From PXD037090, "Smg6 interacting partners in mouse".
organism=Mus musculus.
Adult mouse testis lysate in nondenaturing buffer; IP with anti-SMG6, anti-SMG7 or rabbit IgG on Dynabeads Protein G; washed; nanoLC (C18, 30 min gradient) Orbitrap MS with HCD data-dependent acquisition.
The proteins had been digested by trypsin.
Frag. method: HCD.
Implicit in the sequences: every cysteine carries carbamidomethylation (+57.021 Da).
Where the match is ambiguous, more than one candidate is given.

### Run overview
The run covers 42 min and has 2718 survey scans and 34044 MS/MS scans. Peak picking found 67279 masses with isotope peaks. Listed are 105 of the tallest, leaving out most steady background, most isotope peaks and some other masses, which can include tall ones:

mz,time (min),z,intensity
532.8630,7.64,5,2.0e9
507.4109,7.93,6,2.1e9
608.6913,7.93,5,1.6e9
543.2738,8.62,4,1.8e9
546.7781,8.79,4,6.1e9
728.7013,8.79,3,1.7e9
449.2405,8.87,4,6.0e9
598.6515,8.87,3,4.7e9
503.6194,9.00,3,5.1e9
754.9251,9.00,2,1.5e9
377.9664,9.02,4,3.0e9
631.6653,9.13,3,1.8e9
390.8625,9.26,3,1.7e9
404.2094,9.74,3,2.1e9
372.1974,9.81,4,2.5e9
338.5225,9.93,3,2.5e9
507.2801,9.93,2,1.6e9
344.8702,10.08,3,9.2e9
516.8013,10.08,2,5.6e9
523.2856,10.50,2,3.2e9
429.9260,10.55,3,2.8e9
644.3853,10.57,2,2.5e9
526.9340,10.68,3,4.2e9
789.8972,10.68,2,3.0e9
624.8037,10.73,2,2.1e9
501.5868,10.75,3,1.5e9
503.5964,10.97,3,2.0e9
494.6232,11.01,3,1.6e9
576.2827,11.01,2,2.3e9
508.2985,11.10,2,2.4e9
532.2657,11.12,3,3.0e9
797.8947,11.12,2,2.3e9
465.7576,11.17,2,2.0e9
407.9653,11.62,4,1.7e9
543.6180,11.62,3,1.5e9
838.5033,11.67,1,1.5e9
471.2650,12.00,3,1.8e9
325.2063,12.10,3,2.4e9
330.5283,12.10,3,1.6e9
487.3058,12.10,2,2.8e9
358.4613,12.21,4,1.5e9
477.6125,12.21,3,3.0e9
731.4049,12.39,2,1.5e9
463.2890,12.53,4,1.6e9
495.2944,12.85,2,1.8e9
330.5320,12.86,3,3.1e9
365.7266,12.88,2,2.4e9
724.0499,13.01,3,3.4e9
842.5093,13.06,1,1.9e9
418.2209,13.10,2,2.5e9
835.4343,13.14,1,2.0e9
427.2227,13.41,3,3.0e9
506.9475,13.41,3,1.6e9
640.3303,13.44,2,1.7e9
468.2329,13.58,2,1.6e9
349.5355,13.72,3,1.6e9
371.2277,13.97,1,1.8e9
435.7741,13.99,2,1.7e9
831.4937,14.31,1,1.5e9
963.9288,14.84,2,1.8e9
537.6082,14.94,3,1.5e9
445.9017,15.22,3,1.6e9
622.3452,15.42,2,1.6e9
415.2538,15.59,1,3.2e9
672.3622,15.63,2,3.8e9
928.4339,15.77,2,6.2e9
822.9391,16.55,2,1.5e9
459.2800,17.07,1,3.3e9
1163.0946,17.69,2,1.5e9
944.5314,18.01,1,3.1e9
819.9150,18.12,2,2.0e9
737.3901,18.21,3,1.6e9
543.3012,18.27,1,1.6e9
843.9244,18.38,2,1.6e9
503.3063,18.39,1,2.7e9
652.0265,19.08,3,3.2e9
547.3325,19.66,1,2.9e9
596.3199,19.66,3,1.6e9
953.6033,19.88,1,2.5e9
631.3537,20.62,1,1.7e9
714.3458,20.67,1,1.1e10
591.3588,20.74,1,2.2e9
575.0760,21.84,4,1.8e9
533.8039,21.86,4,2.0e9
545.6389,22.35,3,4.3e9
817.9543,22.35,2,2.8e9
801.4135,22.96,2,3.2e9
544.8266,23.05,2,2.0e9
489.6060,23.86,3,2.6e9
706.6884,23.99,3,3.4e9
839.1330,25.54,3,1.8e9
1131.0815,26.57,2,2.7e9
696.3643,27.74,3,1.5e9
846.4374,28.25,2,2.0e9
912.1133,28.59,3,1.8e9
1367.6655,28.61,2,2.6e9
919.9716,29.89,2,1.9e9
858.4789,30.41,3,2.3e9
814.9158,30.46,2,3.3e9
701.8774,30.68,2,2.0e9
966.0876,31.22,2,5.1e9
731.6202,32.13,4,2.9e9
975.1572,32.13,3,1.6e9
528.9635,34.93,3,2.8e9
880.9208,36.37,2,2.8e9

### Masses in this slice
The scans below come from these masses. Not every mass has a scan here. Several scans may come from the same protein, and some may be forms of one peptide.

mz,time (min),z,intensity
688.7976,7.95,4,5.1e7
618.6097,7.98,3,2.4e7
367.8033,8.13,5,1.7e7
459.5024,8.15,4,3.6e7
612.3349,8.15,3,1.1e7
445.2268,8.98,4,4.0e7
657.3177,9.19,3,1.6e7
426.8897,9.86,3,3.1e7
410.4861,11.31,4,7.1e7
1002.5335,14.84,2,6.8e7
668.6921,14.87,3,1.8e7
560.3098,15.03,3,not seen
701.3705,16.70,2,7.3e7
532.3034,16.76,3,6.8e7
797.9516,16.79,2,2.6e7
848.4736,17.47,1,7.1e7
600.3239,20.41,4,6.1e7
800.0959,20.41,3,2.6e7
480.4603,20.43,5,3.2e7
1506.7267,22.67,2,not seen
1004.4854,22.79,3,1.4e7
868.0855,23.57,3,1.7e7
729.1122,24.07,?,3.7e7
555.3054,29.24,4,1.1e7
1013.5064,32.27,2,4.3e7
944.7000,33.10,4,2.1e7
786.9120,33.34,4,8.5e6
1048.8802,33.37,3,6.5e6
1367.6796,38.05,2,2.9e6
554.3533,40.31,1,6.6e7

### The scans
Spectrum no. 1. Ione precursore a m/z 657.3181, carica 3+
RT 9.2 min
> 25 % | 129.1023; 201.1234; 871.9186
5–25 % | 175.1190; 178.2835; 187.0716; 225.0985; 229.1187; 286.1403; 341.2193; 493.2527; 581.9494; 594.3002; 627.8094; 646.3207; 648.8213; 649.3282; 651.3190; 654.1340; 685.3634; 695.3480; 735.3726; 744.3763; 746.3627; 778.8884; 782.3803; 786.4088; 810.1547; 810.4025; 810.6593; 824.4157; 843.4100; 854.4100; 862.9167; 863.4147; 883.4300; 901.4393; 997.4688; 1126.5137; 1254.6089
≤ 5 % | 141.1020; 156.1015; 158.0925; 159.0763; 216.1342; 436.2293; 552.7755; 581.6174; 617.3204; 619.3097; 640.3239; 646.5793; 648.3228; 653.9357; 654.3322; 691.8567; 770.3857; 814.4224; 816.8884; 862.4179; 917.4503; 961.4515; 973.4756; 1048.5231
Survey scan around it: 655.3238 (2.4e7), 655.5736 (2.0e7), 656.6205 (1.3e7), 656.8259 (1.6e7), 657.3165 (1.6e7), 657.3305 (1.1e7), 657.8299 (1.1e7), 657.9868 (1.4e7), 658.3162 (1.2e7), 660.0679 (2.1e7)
Peak annotations: 175.1190 is y1 +R, 685.3634 is y6, 786.4088 is y7 +T, 901.4393 is y8 +D, 816.8884 is y16++, 225.0985 is b2 +HS, 158.0925 is y1-NH3, 883.4300 is y8-H2O, 648.8213 is y12-H2O++, 651.3190 is precursor-H2O+++, 649.3282 is y12-H2O++ 13C
Candidates:
  HSLSGSSPGMKDTPQTPSR | 90%
Likely also present: DIGESSKKENTSTTGGFGR/3 at m/z 657.65, with 229.1187 is b2, 286.1403 is b3, 436.2293 is y4, 493.2527 is y5, 594.3002 is y6, 695.3480 is y7, 782.3803 is y8, 997.4688 is y10, 1126.5137 is y11, 1254.6089 is y12

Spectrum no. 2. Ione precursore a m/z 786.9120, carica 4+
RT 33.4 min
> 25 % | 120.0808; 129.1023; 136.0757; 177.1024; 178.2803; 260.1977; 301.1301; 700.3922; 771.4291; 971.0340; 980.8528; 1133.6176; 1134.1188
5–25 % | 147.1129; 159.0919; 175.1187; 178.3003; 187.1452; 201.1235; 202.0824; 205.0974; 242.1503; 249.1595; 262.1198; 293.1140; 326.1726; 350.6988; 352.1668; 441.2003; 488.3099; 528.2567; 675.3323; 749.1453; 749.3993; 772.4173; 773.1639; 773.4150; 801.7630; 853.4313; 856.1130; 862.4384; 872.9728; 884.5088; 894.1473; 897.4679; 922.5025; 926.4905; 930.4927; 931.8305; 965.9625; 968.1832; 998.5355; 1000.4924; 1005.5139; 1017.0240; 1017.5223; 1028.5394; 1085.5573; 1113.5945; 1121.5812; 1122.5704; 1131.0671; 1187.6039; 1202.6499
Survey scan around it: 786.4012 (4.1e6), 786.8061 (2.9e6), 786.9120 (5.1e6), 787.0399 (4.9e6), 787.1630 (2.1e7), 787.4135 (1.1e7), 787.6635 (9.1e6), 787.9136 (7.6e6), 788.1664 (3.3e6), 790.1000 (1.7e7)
Peak annotations: 147.1129 is y1 +K, 260.1977 is y2 +L, 488.3099 is y4 +LD, 700.3922 is y6 +PD, 350.6988 is y6++, 771.4291 is y7 +A, 884.5088 is y8 +I, 872.9728 is y15++, 922.5025 is y16++ +V, 971.0340 is y17++ +P, 1028.5394 is y18++ +D, 1133.6176 is y20++ +PL, 801.7630 is y21+++ +H, 856.1130 is y22+++ +Y, 931.8305 is y24+++ +NI, 980.8528 is y25+++ +F, 205.0974 is b2 +GF, 352.1668 is b3 +F, 1017.0240 is b17++, 1131.0671 is b19++ +PM, 1187.6039 is b20++ +I, 129.1023 is y1-H2O, 998.5355 is y9-NH3, 1122.5704 is b19-NH3++, 177.1024 is a2, 262.1198 is int(FN), 301.1301 is int(YH), 326.1726 is int(PLD), 441.2003 is int(PDLD), 528.2567 is int(NIYH), 120.0808 is imm. F, 136.0757 is imm. Y, 1017.5223 is b17++ 13C, 1134.1188 is y20++ 13C
Candidates:
  GFFNIYHPLDPVAYRLEPMIAPDLDLK | 99%

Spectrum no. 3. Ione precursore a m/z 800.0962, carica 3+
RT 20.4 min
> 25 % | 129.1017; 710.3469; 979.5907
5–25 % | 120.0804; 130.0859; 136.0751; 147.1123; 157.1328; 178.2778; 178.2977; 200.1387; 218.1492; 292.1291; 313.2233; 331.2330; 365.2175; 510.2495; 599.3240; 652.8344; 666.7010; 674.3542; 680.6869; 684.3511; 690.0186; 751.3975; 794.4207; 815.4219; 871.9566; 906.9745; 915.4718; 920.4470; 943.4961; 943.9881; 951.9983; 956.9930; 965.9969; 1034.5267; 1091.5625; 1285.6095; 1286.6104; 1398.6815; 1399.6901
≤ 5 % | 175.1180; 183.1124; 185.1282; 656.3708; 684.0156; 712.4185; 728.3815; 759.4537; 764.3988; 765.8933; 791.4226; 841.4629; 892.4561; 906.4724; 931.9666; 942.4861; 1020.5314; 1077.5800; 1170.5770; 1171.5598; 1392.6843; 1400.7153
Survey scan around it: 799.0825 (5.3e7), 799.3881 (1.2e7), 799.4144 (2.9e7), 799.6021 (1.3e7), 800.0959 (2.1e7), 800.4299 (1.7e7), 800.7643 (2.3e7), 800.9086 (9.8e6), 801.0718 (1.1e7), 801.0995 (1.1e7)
Peak annotations: 147.1123 is y1 +K, 218.1492 is y2 +A, 331.2330 is y3 +L, 656.3708 is y6 +STH, 979.5907 is y9 +PII, 185.1282 is b2 +AL, 920.4470 is b8, 652.8344 is b11++ +LRD, 710.3469 is b12++ +D, 815.4219 is b14++ +PI, 871.9566 is b15++ +I, 915.4718 is b16++ +S, 965.9969 is b17++ +T, 1034.5267 is b18++ +H, 129.1017 is y1-H2O, 130.0859 is y1-NH3, 200.1387 is y2-H2O, 313.2233 is y3-H2O, 906.4724 is b16-H2O++, 956.9930 is b17-H2O++, 157.1328 is a2, 892.4561 is a8, 794.4207 is precursor-NH3+++, 136.0751 is imm. Y, 906.9745 is b16-H2O++ 13C
Candidates:
  ALTDYRAELRDDPIISTHLAK | 99%

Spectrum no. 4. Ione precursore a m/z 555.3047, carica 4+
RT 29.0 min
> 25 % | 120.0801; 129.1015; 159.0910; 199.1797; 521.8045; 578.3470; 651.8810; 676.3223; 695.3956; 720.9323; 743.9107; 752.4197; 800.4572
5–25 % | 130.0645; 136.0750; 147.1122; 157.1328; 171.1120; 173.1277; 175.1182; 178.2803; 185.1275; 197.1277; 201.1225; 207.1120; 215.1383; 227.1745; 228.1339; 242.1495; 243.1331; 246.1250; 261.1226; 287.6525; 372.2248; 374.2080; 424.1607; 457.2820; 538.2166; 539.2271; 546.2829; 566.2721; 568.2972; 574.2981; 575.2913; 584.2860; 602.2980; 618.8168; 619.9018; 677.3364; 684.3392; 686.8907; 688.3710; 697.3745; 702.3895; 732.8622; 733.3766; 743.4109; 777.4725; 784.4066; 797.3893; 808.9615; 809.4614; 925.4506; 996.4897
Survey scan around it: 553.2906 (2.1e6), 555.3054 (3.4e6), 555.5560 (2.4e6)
Peak annotations: 147.1122 is y1 +K, 372.2248 is y3 +PQ, 457.2820 is y8++, 521.8045 is y9++ +E, 578.3470 is y10++ +L, 651.8810 is y11++ +F, 695.3956 is y12++ +S, 752.4197 is y13++ +N, 808.9615 is y14++ +L, 171.1120 is b2 +LG, 242.1495 is b3 +A, 602.2980 is b6 +SSW, 129.1015 is y1-H2O, 686.8907 is y12-NH3++, 743.4109 is y13-H2O++, 743.9107 is y13-NH3++, 800.4572 is y14-NH3++, 584.2860 is b6-H2O, 697.3745 is b7-H2O, 574.2981 is a6, 173.1277 is int(LS-CO), 201.1225 is int(LS), 215.1383 is int(LE-CO), 228.1339 is int(LN), 243.1331 is int(LE), 120.0801 is imm. F, 159.0910 is imm. W, 809.4614 is y14++ 13C
Candidates:
  LGASSWLNSFLELSGRKPQK | 99%

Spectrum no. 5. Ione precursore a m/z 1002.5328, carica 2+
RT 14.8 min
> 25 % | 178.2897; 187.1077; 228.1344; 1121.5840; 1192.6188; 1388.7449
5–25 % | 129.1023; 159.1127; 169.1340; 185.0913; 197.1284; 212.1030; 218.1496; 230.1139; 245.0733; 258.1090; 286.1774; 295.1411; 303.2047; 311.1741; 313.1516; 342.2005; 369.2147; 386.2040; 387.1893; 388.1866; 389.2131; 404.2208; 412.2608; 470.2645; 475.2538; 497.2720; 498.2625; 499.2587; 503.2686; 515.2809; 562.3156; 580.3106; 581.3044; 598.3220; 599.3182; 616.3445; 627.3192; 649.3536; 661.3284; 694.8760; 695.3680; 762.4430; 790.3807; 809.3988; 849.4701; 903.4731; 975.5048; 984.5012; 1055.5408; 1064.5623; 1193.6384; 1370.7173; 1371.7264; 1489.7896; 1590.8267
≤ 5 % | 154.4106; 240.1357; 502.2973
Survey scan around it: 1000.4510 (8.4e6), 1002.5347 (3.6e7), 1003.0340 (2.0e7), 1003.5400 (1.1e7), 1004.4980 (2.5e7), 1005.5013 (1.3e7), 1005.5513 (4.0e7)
Peak annotations: 218.1496 is y2 +AK, 562.3156 is y6, 649.3536 is y7 +S, 762.4430 is y8 +L, 849.4701 is y9 +S, 1064.5623 is y11 +SQ, 1121.5840 is y12 +G, 1192.6188 is y13 +A, 1388.7449 is y15 +PV, 694.8760 is y15++, 1489.7896 is y16 +T, 1590.8267 is y17 +T, 187.1077 is b2 +SV, 286.1774 is b3 +V, 515.2809 is b5 +QT, 129.1023 is y1-H2O, 1370.7173 is y15-H2O, 1371.7264 is y15-NH3, 497.2720 is b5-H2O, 498.2625 is b5-NH3, 598.3220 is b6-H2O, 695.3680 is b7-H2O, 159.1127 is a2, 169.1340 is int(PV-CO), 197.1284 is int(PV), 212.1030 is int(QT-H2O), 228.1344 is int(VQ), 230.1139 is int(QT), 369.2147 is int(TPVA)
Candidates:
  SVVQTTPVAGSQSLSSGTVAK | 99%

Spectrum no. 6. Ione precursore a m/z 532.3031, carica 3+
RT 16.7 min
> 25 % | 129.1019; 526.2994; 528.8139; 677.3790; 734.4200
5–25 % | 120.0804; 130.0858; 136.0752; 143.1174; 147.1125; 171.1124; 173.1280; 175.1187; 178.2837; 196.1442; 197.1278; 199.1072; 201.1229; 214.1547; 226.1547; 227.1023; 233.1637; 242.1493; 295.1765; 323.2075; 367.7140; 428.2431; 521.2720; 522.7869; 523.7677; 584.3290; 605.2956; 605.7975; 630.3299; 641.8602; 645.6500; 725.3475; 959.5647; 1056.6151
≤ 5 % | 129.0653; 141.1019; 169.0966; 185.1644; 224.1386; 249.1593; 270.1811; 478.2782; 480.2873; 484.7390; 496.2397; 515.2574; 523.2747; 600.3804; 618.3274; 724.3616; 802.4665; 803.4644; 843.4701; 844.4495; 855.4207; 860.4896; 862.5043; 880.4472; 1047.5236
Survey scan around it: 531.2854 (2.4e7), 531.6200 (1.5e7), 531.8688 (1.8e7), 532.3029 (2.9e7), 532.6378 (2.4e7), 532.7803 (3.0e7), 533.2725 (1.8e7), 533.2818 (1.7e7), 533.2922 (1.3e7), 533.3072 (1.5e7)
Peak annotations: 175.1187 is y1 +R, 734.4200 is y6, 367.7140 is y6++, 959.5647 is y8 +PK, 480.2873 is y8++, 1056.6151 is y9 +P, 528.8139 is y9++, 641.8602 is y11++ +PE, 428.2431 is y11+++, 677.3790 is y12++ +A, 242.1493 is b2 +QI, 584.3290 is y10-H2O++, 224.1386 is b2-H2O, 295.1765 is b3-H2O, 521.2720 is b5-H2O, 618.3274 is b6-H2O, 843.4701 is b8-H2O, 844.4495 is b8-NH3, 214.1547 is a2, 526.2994 is precursor-H2O+++, 141.1019 is int(AP-CO), 169.0966 is int(AP), 173.1280 is int(SL-CO), 199.1072 is int(PE-CO), 201.1229 is int(SL), 226.1547 is int(PK), 227.1023 is int(PE), 323.2075 is int(PPK), 136.0752 is imm. Y
Candidates:
  QIAPEPPKPYSLVR | 99%

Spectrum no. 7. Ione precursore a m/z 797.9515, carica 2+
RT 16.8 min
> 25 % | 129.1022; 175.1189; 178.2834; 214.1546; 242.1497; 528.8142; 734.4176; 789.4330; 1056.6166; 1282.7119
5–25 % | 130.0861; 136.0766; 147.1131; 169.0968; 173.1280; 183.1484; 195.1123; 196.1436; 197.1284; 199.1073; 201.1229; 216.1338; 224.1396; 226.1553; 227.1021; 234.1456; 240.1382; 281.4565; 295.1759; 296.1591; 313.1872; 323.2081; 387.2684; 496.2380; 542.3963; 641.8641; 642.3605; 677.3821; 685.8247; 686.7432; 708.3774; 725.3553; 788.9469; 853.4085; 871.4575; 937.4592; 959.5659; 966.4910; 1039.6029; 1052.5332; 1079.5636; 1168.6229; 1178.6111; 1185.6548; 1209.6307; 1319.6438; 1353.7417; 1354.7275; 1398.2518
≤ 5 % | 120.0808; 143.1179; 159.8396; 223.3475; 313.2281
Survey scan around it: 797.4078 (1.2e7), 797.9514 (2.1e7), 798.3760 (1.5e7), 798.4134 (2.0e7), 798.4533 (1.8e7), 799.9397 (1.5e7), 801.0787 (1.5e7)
Same neutral mass as scan 6, in a different charge state and at about the same time. Shared peaks include that scan's b2, y1, y6, y8, y9, y9++, y11++ and y12++.
Peak annotations: 175.1189 is y1 +R, 387.2684 is y3 +LV, 734.4176 is y6 +PYS, 959.5659 is y8 +PK, 1056.6166 is y9 +P, 528.8142 is y9++, 1185.6548 is y10 +E, 1282.7119 is y11 +P, 641.8641 is y11++, 1353.7417 is y12 +A, 677.3821 is y12++, 242.1497 is b2 +QI, 313.1872 is b3 +A, 1039.6029 is y9-NH3, 1168.6229 is y10-NH3, 224.1396 is b2-H2O, 295.1759 is b3-H2O, 296.1591 is b3-NH3, 214.1546 is a2, 788.9469 is precursor-H2O++, 789.4330 is precursor-NH3++, 169.0968 is int(AP), 173.1280 is int(SL-CO), 195.1123 is int(PP), 199.1073 is int(PE-CO), 201.1229 is int(SL), 226.1553 is int(PK), 227.1021 is int(PE), 323.2081 is int(PPK), 136.0766 is imm. Y, 642.3605 is y11++ 13C
Candidates:
  QIAPEPPKPYSLVR | 99%

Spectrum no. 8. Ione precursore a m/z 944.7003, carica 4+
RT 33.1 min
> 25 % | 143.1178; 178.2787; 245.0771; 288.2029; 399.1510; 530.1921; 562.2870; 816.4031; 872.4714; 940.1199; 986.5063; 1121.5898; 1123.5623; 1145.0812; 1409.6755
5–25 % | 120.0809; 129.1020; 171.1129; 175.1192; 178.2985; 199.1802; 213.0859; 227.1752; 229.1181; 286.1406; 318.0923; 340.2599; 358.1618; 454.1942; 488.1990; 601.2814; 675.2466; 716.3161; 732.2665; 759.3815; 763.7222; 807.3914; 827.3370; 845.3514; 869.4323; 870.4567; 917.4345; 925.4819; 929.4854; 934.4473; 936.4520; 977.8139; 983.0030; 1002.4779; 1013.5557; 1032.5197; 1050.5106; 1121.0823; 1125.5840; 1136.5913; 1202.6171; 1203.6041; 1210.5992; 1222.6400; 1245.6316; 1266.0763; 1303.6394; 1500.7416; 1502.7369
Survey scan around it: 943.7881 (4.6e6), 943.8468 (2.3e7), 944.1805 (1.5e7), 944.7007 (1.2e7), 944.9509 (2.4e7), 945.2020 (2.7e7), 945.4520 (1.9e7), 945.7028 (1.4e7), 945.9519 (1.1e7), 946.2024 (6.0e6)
Peak annotations: 175.1192 is y1 +R, 288.2029 is y2 +L, 759.3815 is y6, 816.4031 is y7 +G, 929.4854 is y8 +I, 986.5063 is y9 +G, 1123.5623 is y10 +H, 562.2870 is y10++, 1222.6400 is y11 +V, 1500.7416 is y13 +FM, 925.4819 is y16++ +HLV, 983.0030 is y17++ +D, 1032.5197 is y18++ +V, 1145.0812 is y20++ +PQ, 763.7222 is y20+++, 1210.5992 is y21++ +M, 1303.6394 is y23++ +GE, 869.4323 is y23+++, 1409.6755 is y25++ +PD, 940.1199 is y25+++, 977.8139 is y26+++ +I, 171.1129 is b2 +GI, 286.1406 is b3 +D, 488.1990 is b5 +DS, 601.2814 is b6 +L, 716.3161 is b7 +D, 845.3514 is b8 +E, 827.3370 is b8-H2O, 143.1178 is a2, 213.0859 is int(PD), 229.1181 is int(ID), 245.0771 is int(DE), 318.0923 is int(DDS), 358.1618 is int(LDE), 399.1510 is int(PDGE), 530.1921 is int(PDGEM), 120.0809 is imm. F
Candidates:
  GIDDSLDEIPDGEMPQVDHLVFMVHGIGPVCDLR | 99%

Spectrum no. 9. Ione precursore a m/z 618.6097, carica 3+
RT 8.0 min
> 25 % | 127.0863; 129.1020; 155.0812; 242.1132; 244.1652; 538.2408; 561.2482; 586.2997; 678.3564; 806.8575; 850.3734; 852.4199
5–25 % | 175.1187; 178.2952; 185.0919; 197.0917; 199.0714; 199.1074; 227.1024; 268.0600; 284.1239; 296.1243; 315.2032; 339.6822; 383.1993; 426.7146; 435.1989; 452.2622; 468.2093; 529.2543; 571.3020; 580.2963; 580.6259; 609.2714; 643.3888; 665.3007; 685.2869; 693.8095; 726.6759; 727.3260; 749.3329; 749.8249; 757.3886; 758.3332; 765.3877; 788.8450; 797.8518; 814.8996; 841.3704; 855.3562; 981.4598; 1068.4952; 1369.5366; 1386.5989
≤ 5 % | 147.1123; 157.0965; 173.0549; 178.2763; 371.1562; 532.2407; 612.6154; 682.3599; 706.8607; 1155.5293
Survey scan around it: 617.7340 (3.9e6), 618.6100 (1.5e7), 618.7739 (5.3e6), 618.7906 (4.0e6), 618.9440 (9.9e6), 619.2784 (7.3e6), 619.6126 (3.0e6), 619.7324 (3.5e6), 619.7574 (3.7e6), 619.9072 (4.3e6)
Peak annotations: 147.1123 is y1 +K, 244.1652 is y2 +P, 315.2032 is y3 +A, 452.2622 is y4 +H, 678.3564 is y6 +PE, 339.6822 is y6++, 765.3877 is y7 +S, 383.1993 is y7++, 852.4199 is y8 +S, 426.7146 is y8++, 981.4598 is y9 +E, 1068.4952 is y10 +S, 1155.5293 is y11 +S, 665.3007 is y13++ +SS, 693.8095 is y14++ +G, 758.3332 is y15++ +E, 806.8575 is y16++ +P, 538.2408 is y16+++, 850.3734 is y17++ +S, 155.0812 is b2 +GP, 242.1132 is b3 +S, 468.2093 is b5 +PE, 129.1020 is y1-H2O, 749.3329 is y15-H2O++, 749.8249 is y15-NH3++, 797.8518 is y16-H2O++, 841.3704 is y17-H2O++, 855.3562 is b10-H2O, 127.0863 is a2, 157.0965 is int(PS-CO), 185.0919 is int(PS), 199.1074 is int(PE-CO), 227.1024 is int(PE), 284.1239 is int(PEG), 371.1562 is int(SPEG), 435.1989 is int(PEHA)
Candidates:
  GPSPEGSSSSESSPEHAPK | 99%

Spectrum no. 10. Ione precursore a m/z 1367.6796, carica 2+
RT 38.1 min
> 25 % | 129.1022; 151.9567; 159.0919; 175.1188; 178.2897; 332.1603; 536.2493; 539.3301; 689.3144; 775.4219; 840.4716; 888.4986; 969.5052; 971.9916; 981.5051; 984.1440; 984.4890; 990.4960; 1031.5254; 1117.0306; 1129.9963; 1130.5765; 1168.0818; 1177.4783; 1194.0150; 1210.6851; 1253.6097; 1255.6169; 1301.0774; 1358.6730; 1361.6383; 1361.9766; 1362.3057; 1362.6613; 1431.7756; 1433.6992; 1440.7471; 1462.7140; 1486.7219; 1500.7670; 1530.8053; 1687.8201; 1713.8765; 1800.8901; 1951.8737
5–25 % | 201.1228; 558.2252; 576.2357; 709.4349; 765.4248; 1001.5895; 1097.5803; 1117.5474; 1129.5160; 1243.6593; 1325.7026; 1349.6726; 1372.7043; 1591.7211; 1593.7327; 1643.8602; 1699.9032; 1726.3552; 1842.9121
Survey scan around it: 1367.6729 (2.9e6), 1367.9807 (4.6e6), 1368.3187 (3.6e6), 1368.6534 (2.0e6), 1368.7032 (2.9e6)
Peak annotations: 175.1188 is y1 +R, 539.3301 is y5, 709.4349 is y7 +GI, 840.4716 is y8 +M, 969.5052 is y9 +E, 1210.6851 is y11 +LK, 1325.7026 is y12 +D, 1440.7471 is y13 +D, 1800.8901 is y16 +CTV, 576.2357 is b5, 689.3144 is b6 +L, 558.2252 is b5-H2O, 201.1228 is a2, 332.1603 is a3, 1358.6730 is precursor-NH3++
Candidates:
  IDMESLLMCTVDDLKEMGIPLGPR via the M+1 peak | 90%

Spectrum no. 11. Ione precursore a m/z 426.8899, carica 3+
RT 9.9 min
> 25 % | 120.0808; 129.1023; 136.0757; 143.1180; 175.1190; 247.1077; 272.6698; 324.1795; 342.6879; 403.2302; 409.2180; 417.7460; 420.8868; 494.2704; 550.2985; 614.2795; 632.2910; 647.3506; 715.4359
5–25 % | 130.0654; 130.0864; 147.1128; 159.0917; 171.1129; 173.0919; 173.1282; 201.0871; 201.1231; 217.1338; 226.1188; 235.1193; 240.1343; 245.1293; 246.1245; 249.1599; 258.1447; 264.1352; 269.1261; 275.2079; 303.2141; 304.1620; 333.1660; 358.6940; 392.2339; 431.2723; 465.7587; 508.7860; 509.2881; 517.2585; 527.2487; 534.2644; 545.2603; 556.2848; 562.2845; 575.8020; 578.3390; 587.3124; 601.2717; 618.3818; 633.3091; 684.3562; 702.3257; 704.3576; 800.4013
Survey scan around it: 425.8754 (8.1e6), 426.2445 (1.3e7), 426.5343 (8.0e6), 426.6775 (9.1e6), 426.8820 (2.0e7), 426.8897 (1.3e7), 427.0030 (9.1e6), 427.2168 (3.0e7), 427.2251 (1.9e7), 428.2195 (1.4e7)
Peak annotations: 175.1190 is y1 +R, 272.6698 is y4++ +NVR, 358.6940 is y6++ +GD, 409.2180 is y7++ +T, 465.7587 is y8++ +I, 494.2704 is y9++ +G, 575.8020 is y10++ +Y, 800.4013 is y7-NH3, 264.1352 is a2, 420.8868 is precursor-H2O+++, 136.0757 is imm. Y
Candidates:
  QYGITGDNVRR | 99%

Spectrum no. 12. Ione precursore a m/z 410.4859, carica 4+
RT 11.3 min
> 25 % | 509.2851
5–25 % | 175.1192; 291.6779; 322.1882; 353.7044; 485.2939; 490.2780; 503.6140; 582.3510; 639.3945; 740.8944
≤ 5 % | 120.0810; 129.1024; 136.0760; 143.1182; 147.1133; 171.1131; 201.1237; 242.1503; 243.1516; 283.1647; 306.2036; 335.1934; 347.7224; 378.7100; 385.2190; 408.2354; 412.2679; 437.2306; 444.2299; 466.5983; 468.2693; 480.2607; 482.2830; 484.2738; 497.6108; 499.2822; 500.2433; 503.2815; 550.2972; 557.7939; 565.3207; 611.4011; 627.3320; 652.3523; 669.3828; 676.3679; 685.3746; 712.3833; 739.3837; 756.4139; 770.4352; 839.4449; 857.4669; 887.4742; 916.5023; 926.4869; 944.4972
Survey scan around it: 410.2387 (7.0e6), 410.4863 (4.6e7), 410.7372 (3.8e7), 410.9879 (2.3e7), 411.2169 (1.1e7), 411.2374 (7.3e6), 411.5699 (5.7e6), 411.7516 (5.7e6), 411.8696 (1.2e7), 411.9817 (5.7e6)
Peak annotations: 175.1192 is y1 +R, 756.4139 is y6, 378.7100 is y6++, 676.3679 is b12++, 408.2354 is y3-NH3, 509.2851 is y4-NH3, 739.3837 is y6-NH3, 242.1503 is int(QI)
Candidates:
  KAAQIRSQVMTHLR | 60%
  something else | 40%

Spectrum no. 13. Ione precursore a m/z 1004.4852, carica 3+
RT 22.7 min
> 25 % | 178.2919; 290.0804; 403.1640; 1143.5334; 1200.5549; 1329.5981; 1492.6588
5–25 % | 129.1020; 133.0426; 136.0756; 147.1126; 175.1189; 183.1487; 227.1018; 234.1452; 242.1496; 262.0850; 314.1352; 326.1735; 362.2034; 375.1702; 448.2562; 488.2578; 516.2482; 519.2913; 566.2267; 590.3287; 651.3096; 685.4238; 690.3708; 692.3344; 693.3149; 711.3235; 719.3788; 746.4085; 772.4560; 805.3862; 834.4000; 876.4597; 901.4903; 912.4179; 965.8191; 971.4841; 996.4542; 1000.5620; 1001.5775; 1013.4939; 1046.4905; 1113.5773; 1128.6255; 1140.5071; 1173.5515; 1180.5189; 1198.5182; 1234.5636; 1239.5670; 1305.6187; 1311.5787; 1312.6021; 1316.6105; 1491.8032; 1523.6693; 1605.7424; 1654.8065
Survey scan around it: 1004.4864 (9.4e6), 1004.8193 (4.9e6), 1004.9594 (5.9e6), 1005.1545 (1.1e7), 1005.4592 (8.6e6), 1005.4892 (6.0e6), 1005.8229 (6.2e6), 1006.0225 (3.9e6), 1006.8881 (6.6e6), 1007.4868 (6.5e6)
Peak annotations: 147.1126 is y1 +K, 234.1452 is y2 +S, 362.2034 is y3 +Q, 685.4238 is y6 +PLL, 772.4560 is y7 +S, 901.4903 is y8 +E, 1000.5620 is y9 +V, 1128.6255 is y10 +Q, 711.3235 is b6, 1198.5182 is b11, 1523.6693 is b14 +PEV, 129.1020 is y1-H2O, 693.3149 is b6-H2O, 1316.6105 is b24-H2O++
Candidates:
  GHTQTWPDTSSPEVMQTQVESPLLQSK | 90%

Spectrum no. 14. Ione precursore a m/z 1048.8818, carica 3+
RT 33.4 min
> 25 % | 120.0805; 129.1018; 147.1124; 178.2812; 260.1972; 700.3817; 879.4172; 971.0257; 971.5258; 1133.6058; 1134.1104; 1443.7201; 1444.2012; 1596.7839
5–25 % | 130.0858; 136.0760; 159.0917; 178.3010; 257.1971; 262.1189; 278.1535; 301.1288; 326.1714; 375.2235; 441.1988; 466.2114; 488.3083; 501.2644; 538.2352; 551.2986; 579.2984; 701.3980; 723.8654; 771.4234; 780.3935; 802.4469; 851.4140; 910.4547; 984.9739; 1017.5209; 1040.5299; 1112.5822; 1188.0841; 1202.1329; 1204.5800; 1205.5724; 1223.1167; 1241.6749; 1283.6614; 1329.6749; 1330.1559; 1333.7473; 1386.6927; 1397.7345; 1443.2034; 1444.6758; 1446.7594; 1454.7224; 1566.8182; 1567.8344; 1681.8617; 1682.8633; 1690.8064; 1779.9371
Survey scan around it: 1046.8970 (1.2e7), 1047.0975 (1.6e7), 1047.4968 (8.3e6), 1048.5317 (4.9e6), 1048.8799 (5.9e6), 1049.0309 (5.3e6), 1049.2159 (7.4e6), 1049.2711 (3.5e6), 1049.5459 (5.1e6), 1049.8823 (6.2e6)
Same neutral mass as scan 2, at another charge and at about the same time. Shared peaks include that scan's y1, y2, y4, y6, y7, y17++ and y20++.
Peak annotations: 147.1124 is y1 +K, 260.1972 is y2 +L, 375.2235 is y3 +D, 488.3083 is y4 +L, 700.3817 is y6 +PD, 771.4234 is y7 +A, 1112.5822 is y10 +PMI, 971.0257 is y17++, 1133.6058 is y20++ +PLD, 1202.1329 is y21++ +H, 1283.6614 is y22++ +Y, 466.2114 is b4, 579.2984 is b5 +I, 879.4172 is b7 +YH, 1204.5800 is b10 +PLD, 1223.1167 is b21++, 1443.2034 is b25++, 129.1018 is y1-H2O, 130.0858 is y1-NH3, 1454.7224 is b13-NH3, 551.2986 is a5, 851.4140 is a7, 326.1714 is int(PLD), 441.1988 is int(PDLD), 120.0805 is imm. F, 136.0760 is imm. Y, 971.5258 is y17++ 13C, 1134.1104 is y20++ 13C
Candidates:
  GFFNIYHPLDPVAYRLEPMIAPDLDLK | 90%

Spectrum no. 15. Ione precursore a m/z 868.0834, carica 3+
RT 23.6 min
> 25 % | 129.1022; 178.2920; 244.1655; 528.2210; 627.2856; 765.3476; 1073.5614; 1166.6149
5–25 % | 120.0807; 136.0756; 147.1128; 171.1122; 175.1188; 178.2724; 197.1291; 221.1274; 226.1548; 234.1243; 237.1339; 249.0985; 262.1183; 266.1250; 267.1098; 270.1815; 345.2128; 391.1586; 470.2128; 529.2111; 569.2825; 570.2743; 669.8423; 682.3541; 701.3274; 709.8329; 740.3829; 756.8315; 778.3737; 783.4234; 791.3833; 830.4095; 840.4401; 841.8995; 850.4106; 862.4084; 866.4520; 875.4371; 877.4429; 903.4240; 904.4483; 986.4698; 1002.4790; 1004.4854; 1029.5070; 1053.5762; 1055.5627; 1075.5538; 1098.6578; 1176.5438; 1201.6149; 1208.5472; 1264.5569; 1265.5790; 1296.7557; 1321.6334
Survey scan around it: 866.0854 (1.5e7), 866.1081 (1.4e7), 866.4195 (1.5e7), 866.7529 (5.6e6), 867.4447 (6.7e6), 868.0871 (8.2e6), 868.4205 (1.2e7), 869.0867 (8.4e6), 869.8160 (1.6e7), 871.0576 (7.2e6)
Peak annotations: 147.1128 is y1 +K, 244.1655 is y2 +P, 345.2128 is y3 +T, 778.3737 is y7, 877.4429 is y8 +V, 1073.5614 is y10 +PV, 1201.6149 is y11 +Q, 669.8423 is y12++ +H, 850.4106 is y15++ +TME, 262.1183 is b2 +NF, 391.1586 is b3 +E, 528.2210 is b4 +H, 627.2856 is b5 +V, 740.3829 is b6 +L, 903.4240 is b7 +Y, 1004.4854 is b8 +T, 1264.5569 is b10 +ME, 701.3274 is b11++ +H, 765.3476 is b12++ +Q, 129.1022 is y1-H2O, 226.1548 is y2-H2O, 1055.5627 is y10-H2O, 1321.6334 is y12-NH3, 791.3833 is y14-NH3++, 841.8995 is y15-NH3++, 1029.5070 is y18-NH3++, 986.4698 is b8-H2O, 756.8315 is b12-NH3++, 234.1243 is a2, 875.4371 is a7, 862.4084 is precursor-NH3+++, 197.1291 is int(PV), 237.1339 is int(HV), 249.0985 is int(EH-H2O), 266.1250 is int(HQ), 267.1098 is int(EH), 120.0807 is imm. F, 136.0756 is imm. Y
Candidates:
  NFEHVLYTMEHQPVVSCSVTPK | 99%

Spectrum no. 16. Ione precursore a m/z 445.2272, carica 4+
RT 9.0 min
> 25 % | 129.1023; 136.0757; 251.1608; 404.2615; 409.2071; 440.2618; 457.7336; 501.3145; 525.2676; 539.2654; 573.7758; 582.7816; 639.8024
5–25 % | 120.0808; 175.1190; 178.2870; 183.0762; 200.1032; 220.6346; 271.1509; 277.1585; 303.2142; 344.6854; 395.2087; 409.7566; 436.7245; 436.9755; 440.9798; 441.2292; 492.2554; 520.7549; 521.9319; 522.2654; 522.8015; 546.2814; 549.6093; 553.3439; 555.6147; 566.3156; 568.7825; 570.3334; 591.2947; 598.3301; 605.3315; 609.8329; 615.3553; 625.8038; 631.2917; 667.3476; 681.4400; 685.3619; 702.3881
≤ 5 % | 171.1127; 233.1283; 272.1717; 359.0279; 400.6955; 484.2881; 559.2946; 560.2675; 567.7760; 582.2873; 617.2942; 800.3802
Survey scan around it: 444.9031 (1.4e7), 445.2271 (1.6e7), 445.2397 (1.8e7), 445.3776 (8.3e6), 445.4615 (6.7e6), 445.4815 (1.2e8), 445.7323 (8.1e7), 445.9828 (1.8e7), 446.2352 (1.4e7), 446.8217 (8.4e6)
Peak annotations: 175.1190 is y1 +R, 272.1717 is y2 +P, 440.2618 is y4 +PA, 220.6346 is y4++, 553.3439 is y5 +I, 681.4400 is y6 +K, 409.7566 is y7++ +H, 522.8015 is y9++ +PE, 566.3156 is y10++ +S, 609.8329 is y11++ +S, 667.3476 is y12++ +D, 200.1032 is b2 +AQ, 183.0762 is b2-NH3
Candidates:
  AQSGTDSSPEHKIPAPR | 99%

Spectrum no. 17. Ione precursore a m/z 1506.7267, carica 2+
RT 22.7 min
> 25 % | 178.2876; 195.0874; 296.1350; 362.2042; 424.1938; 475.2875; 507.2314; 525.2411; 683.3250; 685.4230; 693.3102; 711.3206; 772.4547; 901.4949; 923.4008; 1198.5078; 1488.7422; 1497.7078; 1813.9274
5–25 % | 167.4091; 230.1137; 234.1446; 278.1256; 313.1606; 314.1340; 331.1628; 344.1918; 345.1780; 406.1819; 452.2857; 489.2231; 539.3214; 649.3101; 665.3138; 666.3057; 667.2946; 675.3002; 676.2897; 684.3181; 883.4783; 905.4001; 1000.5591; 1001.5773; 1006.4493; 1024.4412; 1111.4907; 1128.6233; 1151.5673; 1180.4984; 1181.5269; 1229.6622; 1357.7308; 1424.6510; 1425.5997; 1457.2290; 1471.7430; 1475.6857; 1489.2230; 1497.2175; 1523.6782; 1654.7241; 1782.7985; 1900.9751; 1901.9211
Peak annotations: 234.1446 is y2 +SK, 362.2042 is y3 +Q, 475.2875 is y4 +L, 685.4230 is y6 +PL, 772.4547 is y7 +S, 901.4949 is y8 +E, 1000.5591 is y9 +V, 1128.6233 is y10 +Q, 1229.6622 is y11 +T, 1357.7308 is y12 +Q, 1813.9274 is y16, 1900.9751 is y17 +S, 195.0874 is b2 +GH, 296.1350 is b3 +T, 424.1938 is b4 +Q, 525.2411 is b5 +T, 711.3206 is b6 +W, 923.4008 is b8 +PD, 1024.4412 is b9 +T, 1111.4907 is b10 +S, 1198.5078 is b11 +S, 1523.6782 is b14 +PEV, 1654.7241 is b15 +M, 1782.7985 is b16 +Q, 1006.4493 is b18++ +TQ, 344.1918 is y3-H2O, 345.1780 is y3-NH3, 883.4783 is y8-H2O, 1471.7430 is y13-NH3, 278.1256 is b3-H2O, 406.1819 is b4-H2O, 507.2314 is b5-H2O, 693.3102 is b6-H2O, 905.4001 is b8-H2O, 1180.4984 is b11-H2O, 1424.6510 is b26-NH3++, 683.3250 is a6, 1497.2175 is precursor-H2O++, 1497.7078 is precursor-NH3++, 230.1137 is int(TQ), 314.1340 is int(PDT), 331.1628 is int(TQT), 452.2857 is int(PLLQ), 539.3214 is int(PLLQS)
Candidates:
  GHTQTWPDTSSPEVMQTQVESPLLQSK via the M+1 peak | 99%

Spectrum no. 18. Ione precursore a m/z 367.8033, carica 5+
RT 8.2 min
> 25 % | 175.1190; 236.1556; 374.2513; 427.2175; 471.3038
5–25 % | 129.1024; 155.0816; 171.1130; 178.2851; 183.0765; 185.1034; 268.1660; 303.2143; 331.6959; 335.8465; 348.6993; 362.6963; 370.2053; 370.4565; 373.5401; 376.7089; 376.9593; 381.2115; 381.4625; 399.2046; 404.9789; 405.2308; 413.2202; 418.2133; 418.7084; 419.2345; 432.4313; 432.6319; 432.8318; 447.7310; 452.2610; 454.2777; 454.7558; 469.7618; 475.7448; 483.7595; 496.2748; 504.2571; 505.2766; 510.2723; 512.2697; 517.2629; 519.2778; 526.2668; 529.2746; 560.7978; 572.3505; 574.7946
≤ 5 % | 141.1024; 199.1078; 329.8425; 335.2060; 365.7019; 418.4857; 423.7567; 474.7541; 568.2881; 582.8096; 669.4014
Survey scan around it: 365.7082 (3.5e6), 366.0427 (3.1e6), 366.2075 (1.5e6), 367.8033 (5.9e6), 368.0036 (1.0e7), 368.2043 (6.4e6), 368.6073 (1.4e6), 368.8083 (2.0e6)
Peak annotations: 175.1190 is y1 +R, 303.2143 is y2 +K, 374.2513 is y3 +A, 471.3038 is y4 +P, 236.1556 is y4++, 572.3505 is y5 +T, 669.4014 is y6 +P, 335.2060 is y6++, 519.2778 is b9++, 454.2777 is y4-NH3, 454.7558 is y8-H2O++, 183.0765 is b2-H2O, 452.2610 is b4-H2O, 510.2723 is b9-H2O++, 574.7946 is b10-H2O++
Candidates:
  EAIREGRPQEPTPAKR | 90%

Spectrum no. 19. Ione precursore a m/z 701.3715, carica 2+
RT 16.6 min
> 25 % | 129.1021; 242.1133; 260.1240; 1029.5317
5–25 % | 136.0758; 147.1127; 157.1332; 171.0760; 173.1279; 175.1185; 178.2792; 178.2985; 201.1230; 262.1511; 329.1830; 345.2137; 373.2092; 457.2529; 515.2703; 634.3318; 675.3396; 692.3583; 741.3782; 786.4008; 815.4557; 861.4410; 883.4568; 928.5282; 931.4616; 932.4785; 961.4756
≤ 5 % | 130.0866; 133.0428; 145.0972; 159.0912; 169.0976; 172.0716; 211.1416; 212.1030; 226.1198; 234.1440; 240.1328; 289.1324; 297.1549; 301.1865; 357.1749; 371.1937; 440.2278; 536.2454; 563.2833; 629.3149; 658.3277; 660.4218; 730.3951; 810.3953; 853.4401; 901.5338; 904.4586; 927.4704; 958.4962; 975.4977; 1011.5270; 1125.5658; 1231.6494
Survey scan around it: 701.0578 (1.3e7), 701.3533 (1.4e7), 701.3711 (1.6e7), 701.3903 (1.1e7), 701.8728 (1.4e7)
Peak annotations: 175.1185 is y1 +R, 262.1511 is y2 +S, 675.3396 is y6, 861.4410 is y8 +SV, 932.4785 is y9 +A, 1029.5317 is y10 +P, 515.2703 is y10++, 260.1240 is b3 +TSA, 373.2092 is b4 +I, 1011.5270 is y10-H2O, 171.0760 is b2-H2O, 242.1133 is b3-H2O, 345.2137 is a4, 692.3583 is precursor-H2O++, 169.0976 is int(PA)
Candidates:
  TSAIPASVNLADSR | 99%

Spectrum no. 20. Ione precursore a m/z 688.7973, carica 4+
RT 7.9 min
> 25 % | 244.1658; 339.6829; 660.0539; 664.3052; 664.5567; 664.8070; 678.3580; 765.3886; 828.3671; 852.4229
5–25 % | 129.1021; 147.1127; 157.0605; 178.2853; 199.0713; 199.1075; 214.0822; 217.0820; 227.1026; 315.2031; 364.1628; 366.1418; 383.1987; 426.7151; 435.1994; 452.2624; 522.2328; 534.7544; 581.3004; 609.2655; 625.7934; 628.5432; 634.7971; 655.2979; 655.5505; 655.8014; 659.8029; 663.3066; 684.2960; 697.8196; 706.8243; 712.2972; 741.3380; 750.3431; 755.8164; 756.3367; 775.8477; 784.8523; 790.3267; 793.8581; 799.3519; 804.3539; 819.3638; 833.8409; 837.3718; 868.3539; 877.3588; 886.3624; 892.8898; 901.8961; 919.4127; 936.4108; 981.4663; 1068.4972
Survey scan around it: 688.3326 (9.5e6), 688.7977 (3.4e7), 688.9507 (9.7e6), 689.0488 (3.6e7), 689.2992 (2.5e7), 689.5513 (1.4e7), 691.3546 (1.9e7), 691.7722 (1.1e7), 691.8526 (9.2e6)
Peak annotations: 147.1127 is y1 +K, 244.1658 is y2 +P, 315.2031 is y3 +A, 452.2624 is y4 +H, 581.3004 is y5 +E, 678.3580 is y6 +P, 339.6829 is y6++, 765.3886 is y7 +S, 383.1987 is y7++, 852.4229 is y8 +S, 426.7151 is y8++, 981.4663 is y9 +E, 1068.4972 is y10 +S, 534.7544 is y10++, 712.2972 is b14++, 755.8164 is b15++ +S, 886.3624 is b18++ +SSS, 129.1021 is y1-H2O, 214.0822 is b3-H3PO4, 634.7971 is b13-H3PO4++, 663.3066 is b14-H3PO4++, 706.8243 is b15-H3PO4++, 750.3431 is b16-H3PO4++, 790.3267 is b16-H2O++, 793.8581 is b17-H3PO4++, 833.8409 is b17-H2O++, 837.3718 is b18-H3PO4++, 877.3588 is b18-H2O++, 901.8961 is b19-H3PO4++, 664.3052 is precursor-H3PO4++++, 684.2960 is precursor-H2O++++, 199.0713 is int(SE-H2O), 199.1075 is int(PE-CO), 217.0820 is int(SE), 227.1026 is int(PE), 364.1628 is int(PEH), 435.1994 is int(PEHA), 664.5567 is precursor-H3PO4++++ 13C, 664.8070 is precursor-H3PO4++++ 13C2
Candidates:
  SGS[Phospho]SSKERGPSPEGSSSSESSPEHAPK | 30%
  SGSSSKERGPS[Phospho]PEGSSSSESSPEHAPK | 25%
  SGSSS[Phospho]KERGPSPEGSSSSESSPEHAPK | 15%
  SGSS[Phospho]SKERGPSPEGSSSSESSPEHAPK | 15%
  something else | 15%
The doubt is over which residue is modified.

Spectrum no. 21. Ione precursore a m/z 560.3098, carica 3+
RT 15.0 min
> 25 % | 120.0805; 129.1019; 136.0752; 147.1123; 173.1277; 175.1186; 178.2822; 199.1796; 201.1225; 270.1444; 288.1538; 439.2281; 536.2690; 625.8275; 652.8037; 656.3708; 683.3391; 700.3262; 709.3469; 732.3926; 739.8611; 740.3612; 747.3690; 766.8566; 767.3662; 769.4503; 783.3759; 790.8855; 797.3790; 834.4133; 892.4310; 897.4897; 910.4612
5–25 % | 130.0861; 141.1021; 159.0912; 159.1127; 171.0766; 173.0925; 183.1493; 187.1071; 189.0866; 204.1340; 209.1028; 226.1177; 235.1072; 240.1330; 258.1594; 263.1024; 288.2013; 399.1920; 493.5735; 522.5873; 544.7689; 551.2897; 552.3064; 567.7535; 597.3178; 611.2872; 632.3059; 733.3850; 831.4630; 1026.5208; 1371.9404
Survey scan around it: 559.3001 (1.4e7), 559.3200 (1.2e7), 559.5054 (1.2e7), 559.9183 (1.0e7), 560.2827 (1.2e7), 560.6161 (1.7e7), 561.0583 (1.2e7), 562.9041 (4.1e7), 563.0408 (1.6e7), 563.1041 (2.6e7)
Peak annotations: 147.1123 is y1 +K, 656.3708 is y6, 769.4503 is y7 +I, 700.3262 is b6, 797.3790 is b7 +P, 399.1920 is b7++, 910.4612 is b8 +I, 129.1019 is y1-H2O, 130.0861 is y1-NH3, 201.1225 is y2-NH3, 173.0925 is a2
Candidates:
  AELRDDPIISTHLAK | 90%

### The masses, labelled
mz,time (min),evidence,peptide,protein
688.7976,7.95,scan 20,SGS[Phospho]SSKERGPSPEGSSSSESSPEHAPK (site uncertain),Srrm2
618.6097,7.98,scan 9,GPSPEGSSSSESSPEHAPK,Srrm2
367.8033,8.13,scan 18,EAIREGRPQEPTPAKR,Srrm2
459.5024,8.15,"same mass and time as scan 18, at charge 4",EAIREGRPQEPTPAKR,Srrm2
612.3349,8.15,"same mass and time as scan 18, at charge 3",EAIREGRPQEPTPAKR,Srrm2
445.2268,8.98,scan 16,AQSGTDSSPEHKIPAPR,Srrm2
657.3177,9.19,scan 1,HSLSGSSPGMKDTPQTPSR,Srrm2
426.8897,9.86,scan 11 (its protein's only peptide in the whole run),QYGITGDNVRR,Cdk5rap3 (rests on one peptide)
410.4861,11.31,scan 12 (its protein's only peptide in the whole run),KAAQIRSQVMTHLR (uncertain),"App, if the peptide is right (rests on one peptide)"
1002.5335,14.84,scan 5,SVVQTTPVAGSQSLSSGTVAK,Srrm2
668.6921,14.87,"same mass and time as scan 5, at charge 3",SVVQTTPVAGSQSLSSGTVAK,Srrm2
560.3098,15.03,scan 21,AELRDDPIISTHLAK,Psmd11
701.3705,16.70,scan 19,TSAIPASVNLADSR,Srrm2
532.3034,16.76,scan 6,QIAPEPPKPYSLVR,Srrm2
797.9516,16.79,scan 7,QIAPEPPKPYSLVR,Srrm2
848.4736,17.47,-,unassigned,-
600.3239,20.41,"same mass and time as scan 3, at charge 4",ALTDYRAELRDDPIISTHLAK,Psmd11
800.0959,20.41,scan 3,ALTDYRAELRDDPIISTHLAK,Psmd11
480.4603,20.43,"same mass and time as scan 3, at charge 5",ALTDYRAELRDDPIISTHLAK,Psmd11
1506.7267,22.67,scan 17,GHTQTWPDTSSPEVMQTQVESPLLQSK via the M+1 peak,Srrm2
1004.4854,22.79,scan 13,GHTQTWPDTSSPEVMQTQVESPLLQSK,Srrm2
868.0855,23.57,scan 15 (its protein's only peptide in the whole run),NFEHVLYTMEHQPVVSCSVTPK,Adam1a (or a close relative) (rests on one peptide)
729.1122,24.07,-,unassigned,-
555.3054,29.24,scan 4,LGASSWLNSFLELSGRKPQK,Lipe
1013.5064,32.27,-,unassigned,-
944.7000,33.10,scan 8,GIDDSLDEIPDGEMPQVDHLVFMVHGIGPVCDLR,Sec23ip
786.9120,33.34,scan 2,GFFNIYHPLDPVAYRLEPMIAPDLDLK,Sec23ip
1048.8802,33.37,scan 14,GFFNIYHPLDPVAYRLEPMIAPDLDLK,Sec23ip
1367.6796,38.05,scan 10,IDMESLLMCTVDDLKEMGIPLGPR via the M+1 peak,Sec23ip
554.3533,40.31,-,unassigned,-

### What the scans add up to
- Scans 1, 5, 6, 7, 9, 13, 16, 17, 18, 19 and 20: 9 peptides of Serine/arginine repetitive matrix protein 2 (Srrm2, Q8BTI8). These scans cover residues 162-175, 1028-1054, 1413-1431, 1570-1586, 1594-1620, 2199-2212, 2416-2436 and 2542-2557 of its 2703 residues.
- Scans 2, 8, 10 and 14: 3 peptides of SEC23-interacting protein (Sec23ip, Q6NZC7). These scans cover residues 423-456, 666-689 and 814-840 of its 998 residues.
- Scans 3 and 21: 2 peptides of 26S proteasome non-ATPase regulatory subunit 11 (Psmd11, Q8BG32). These scans cover residues 305-325 of its 422 residues.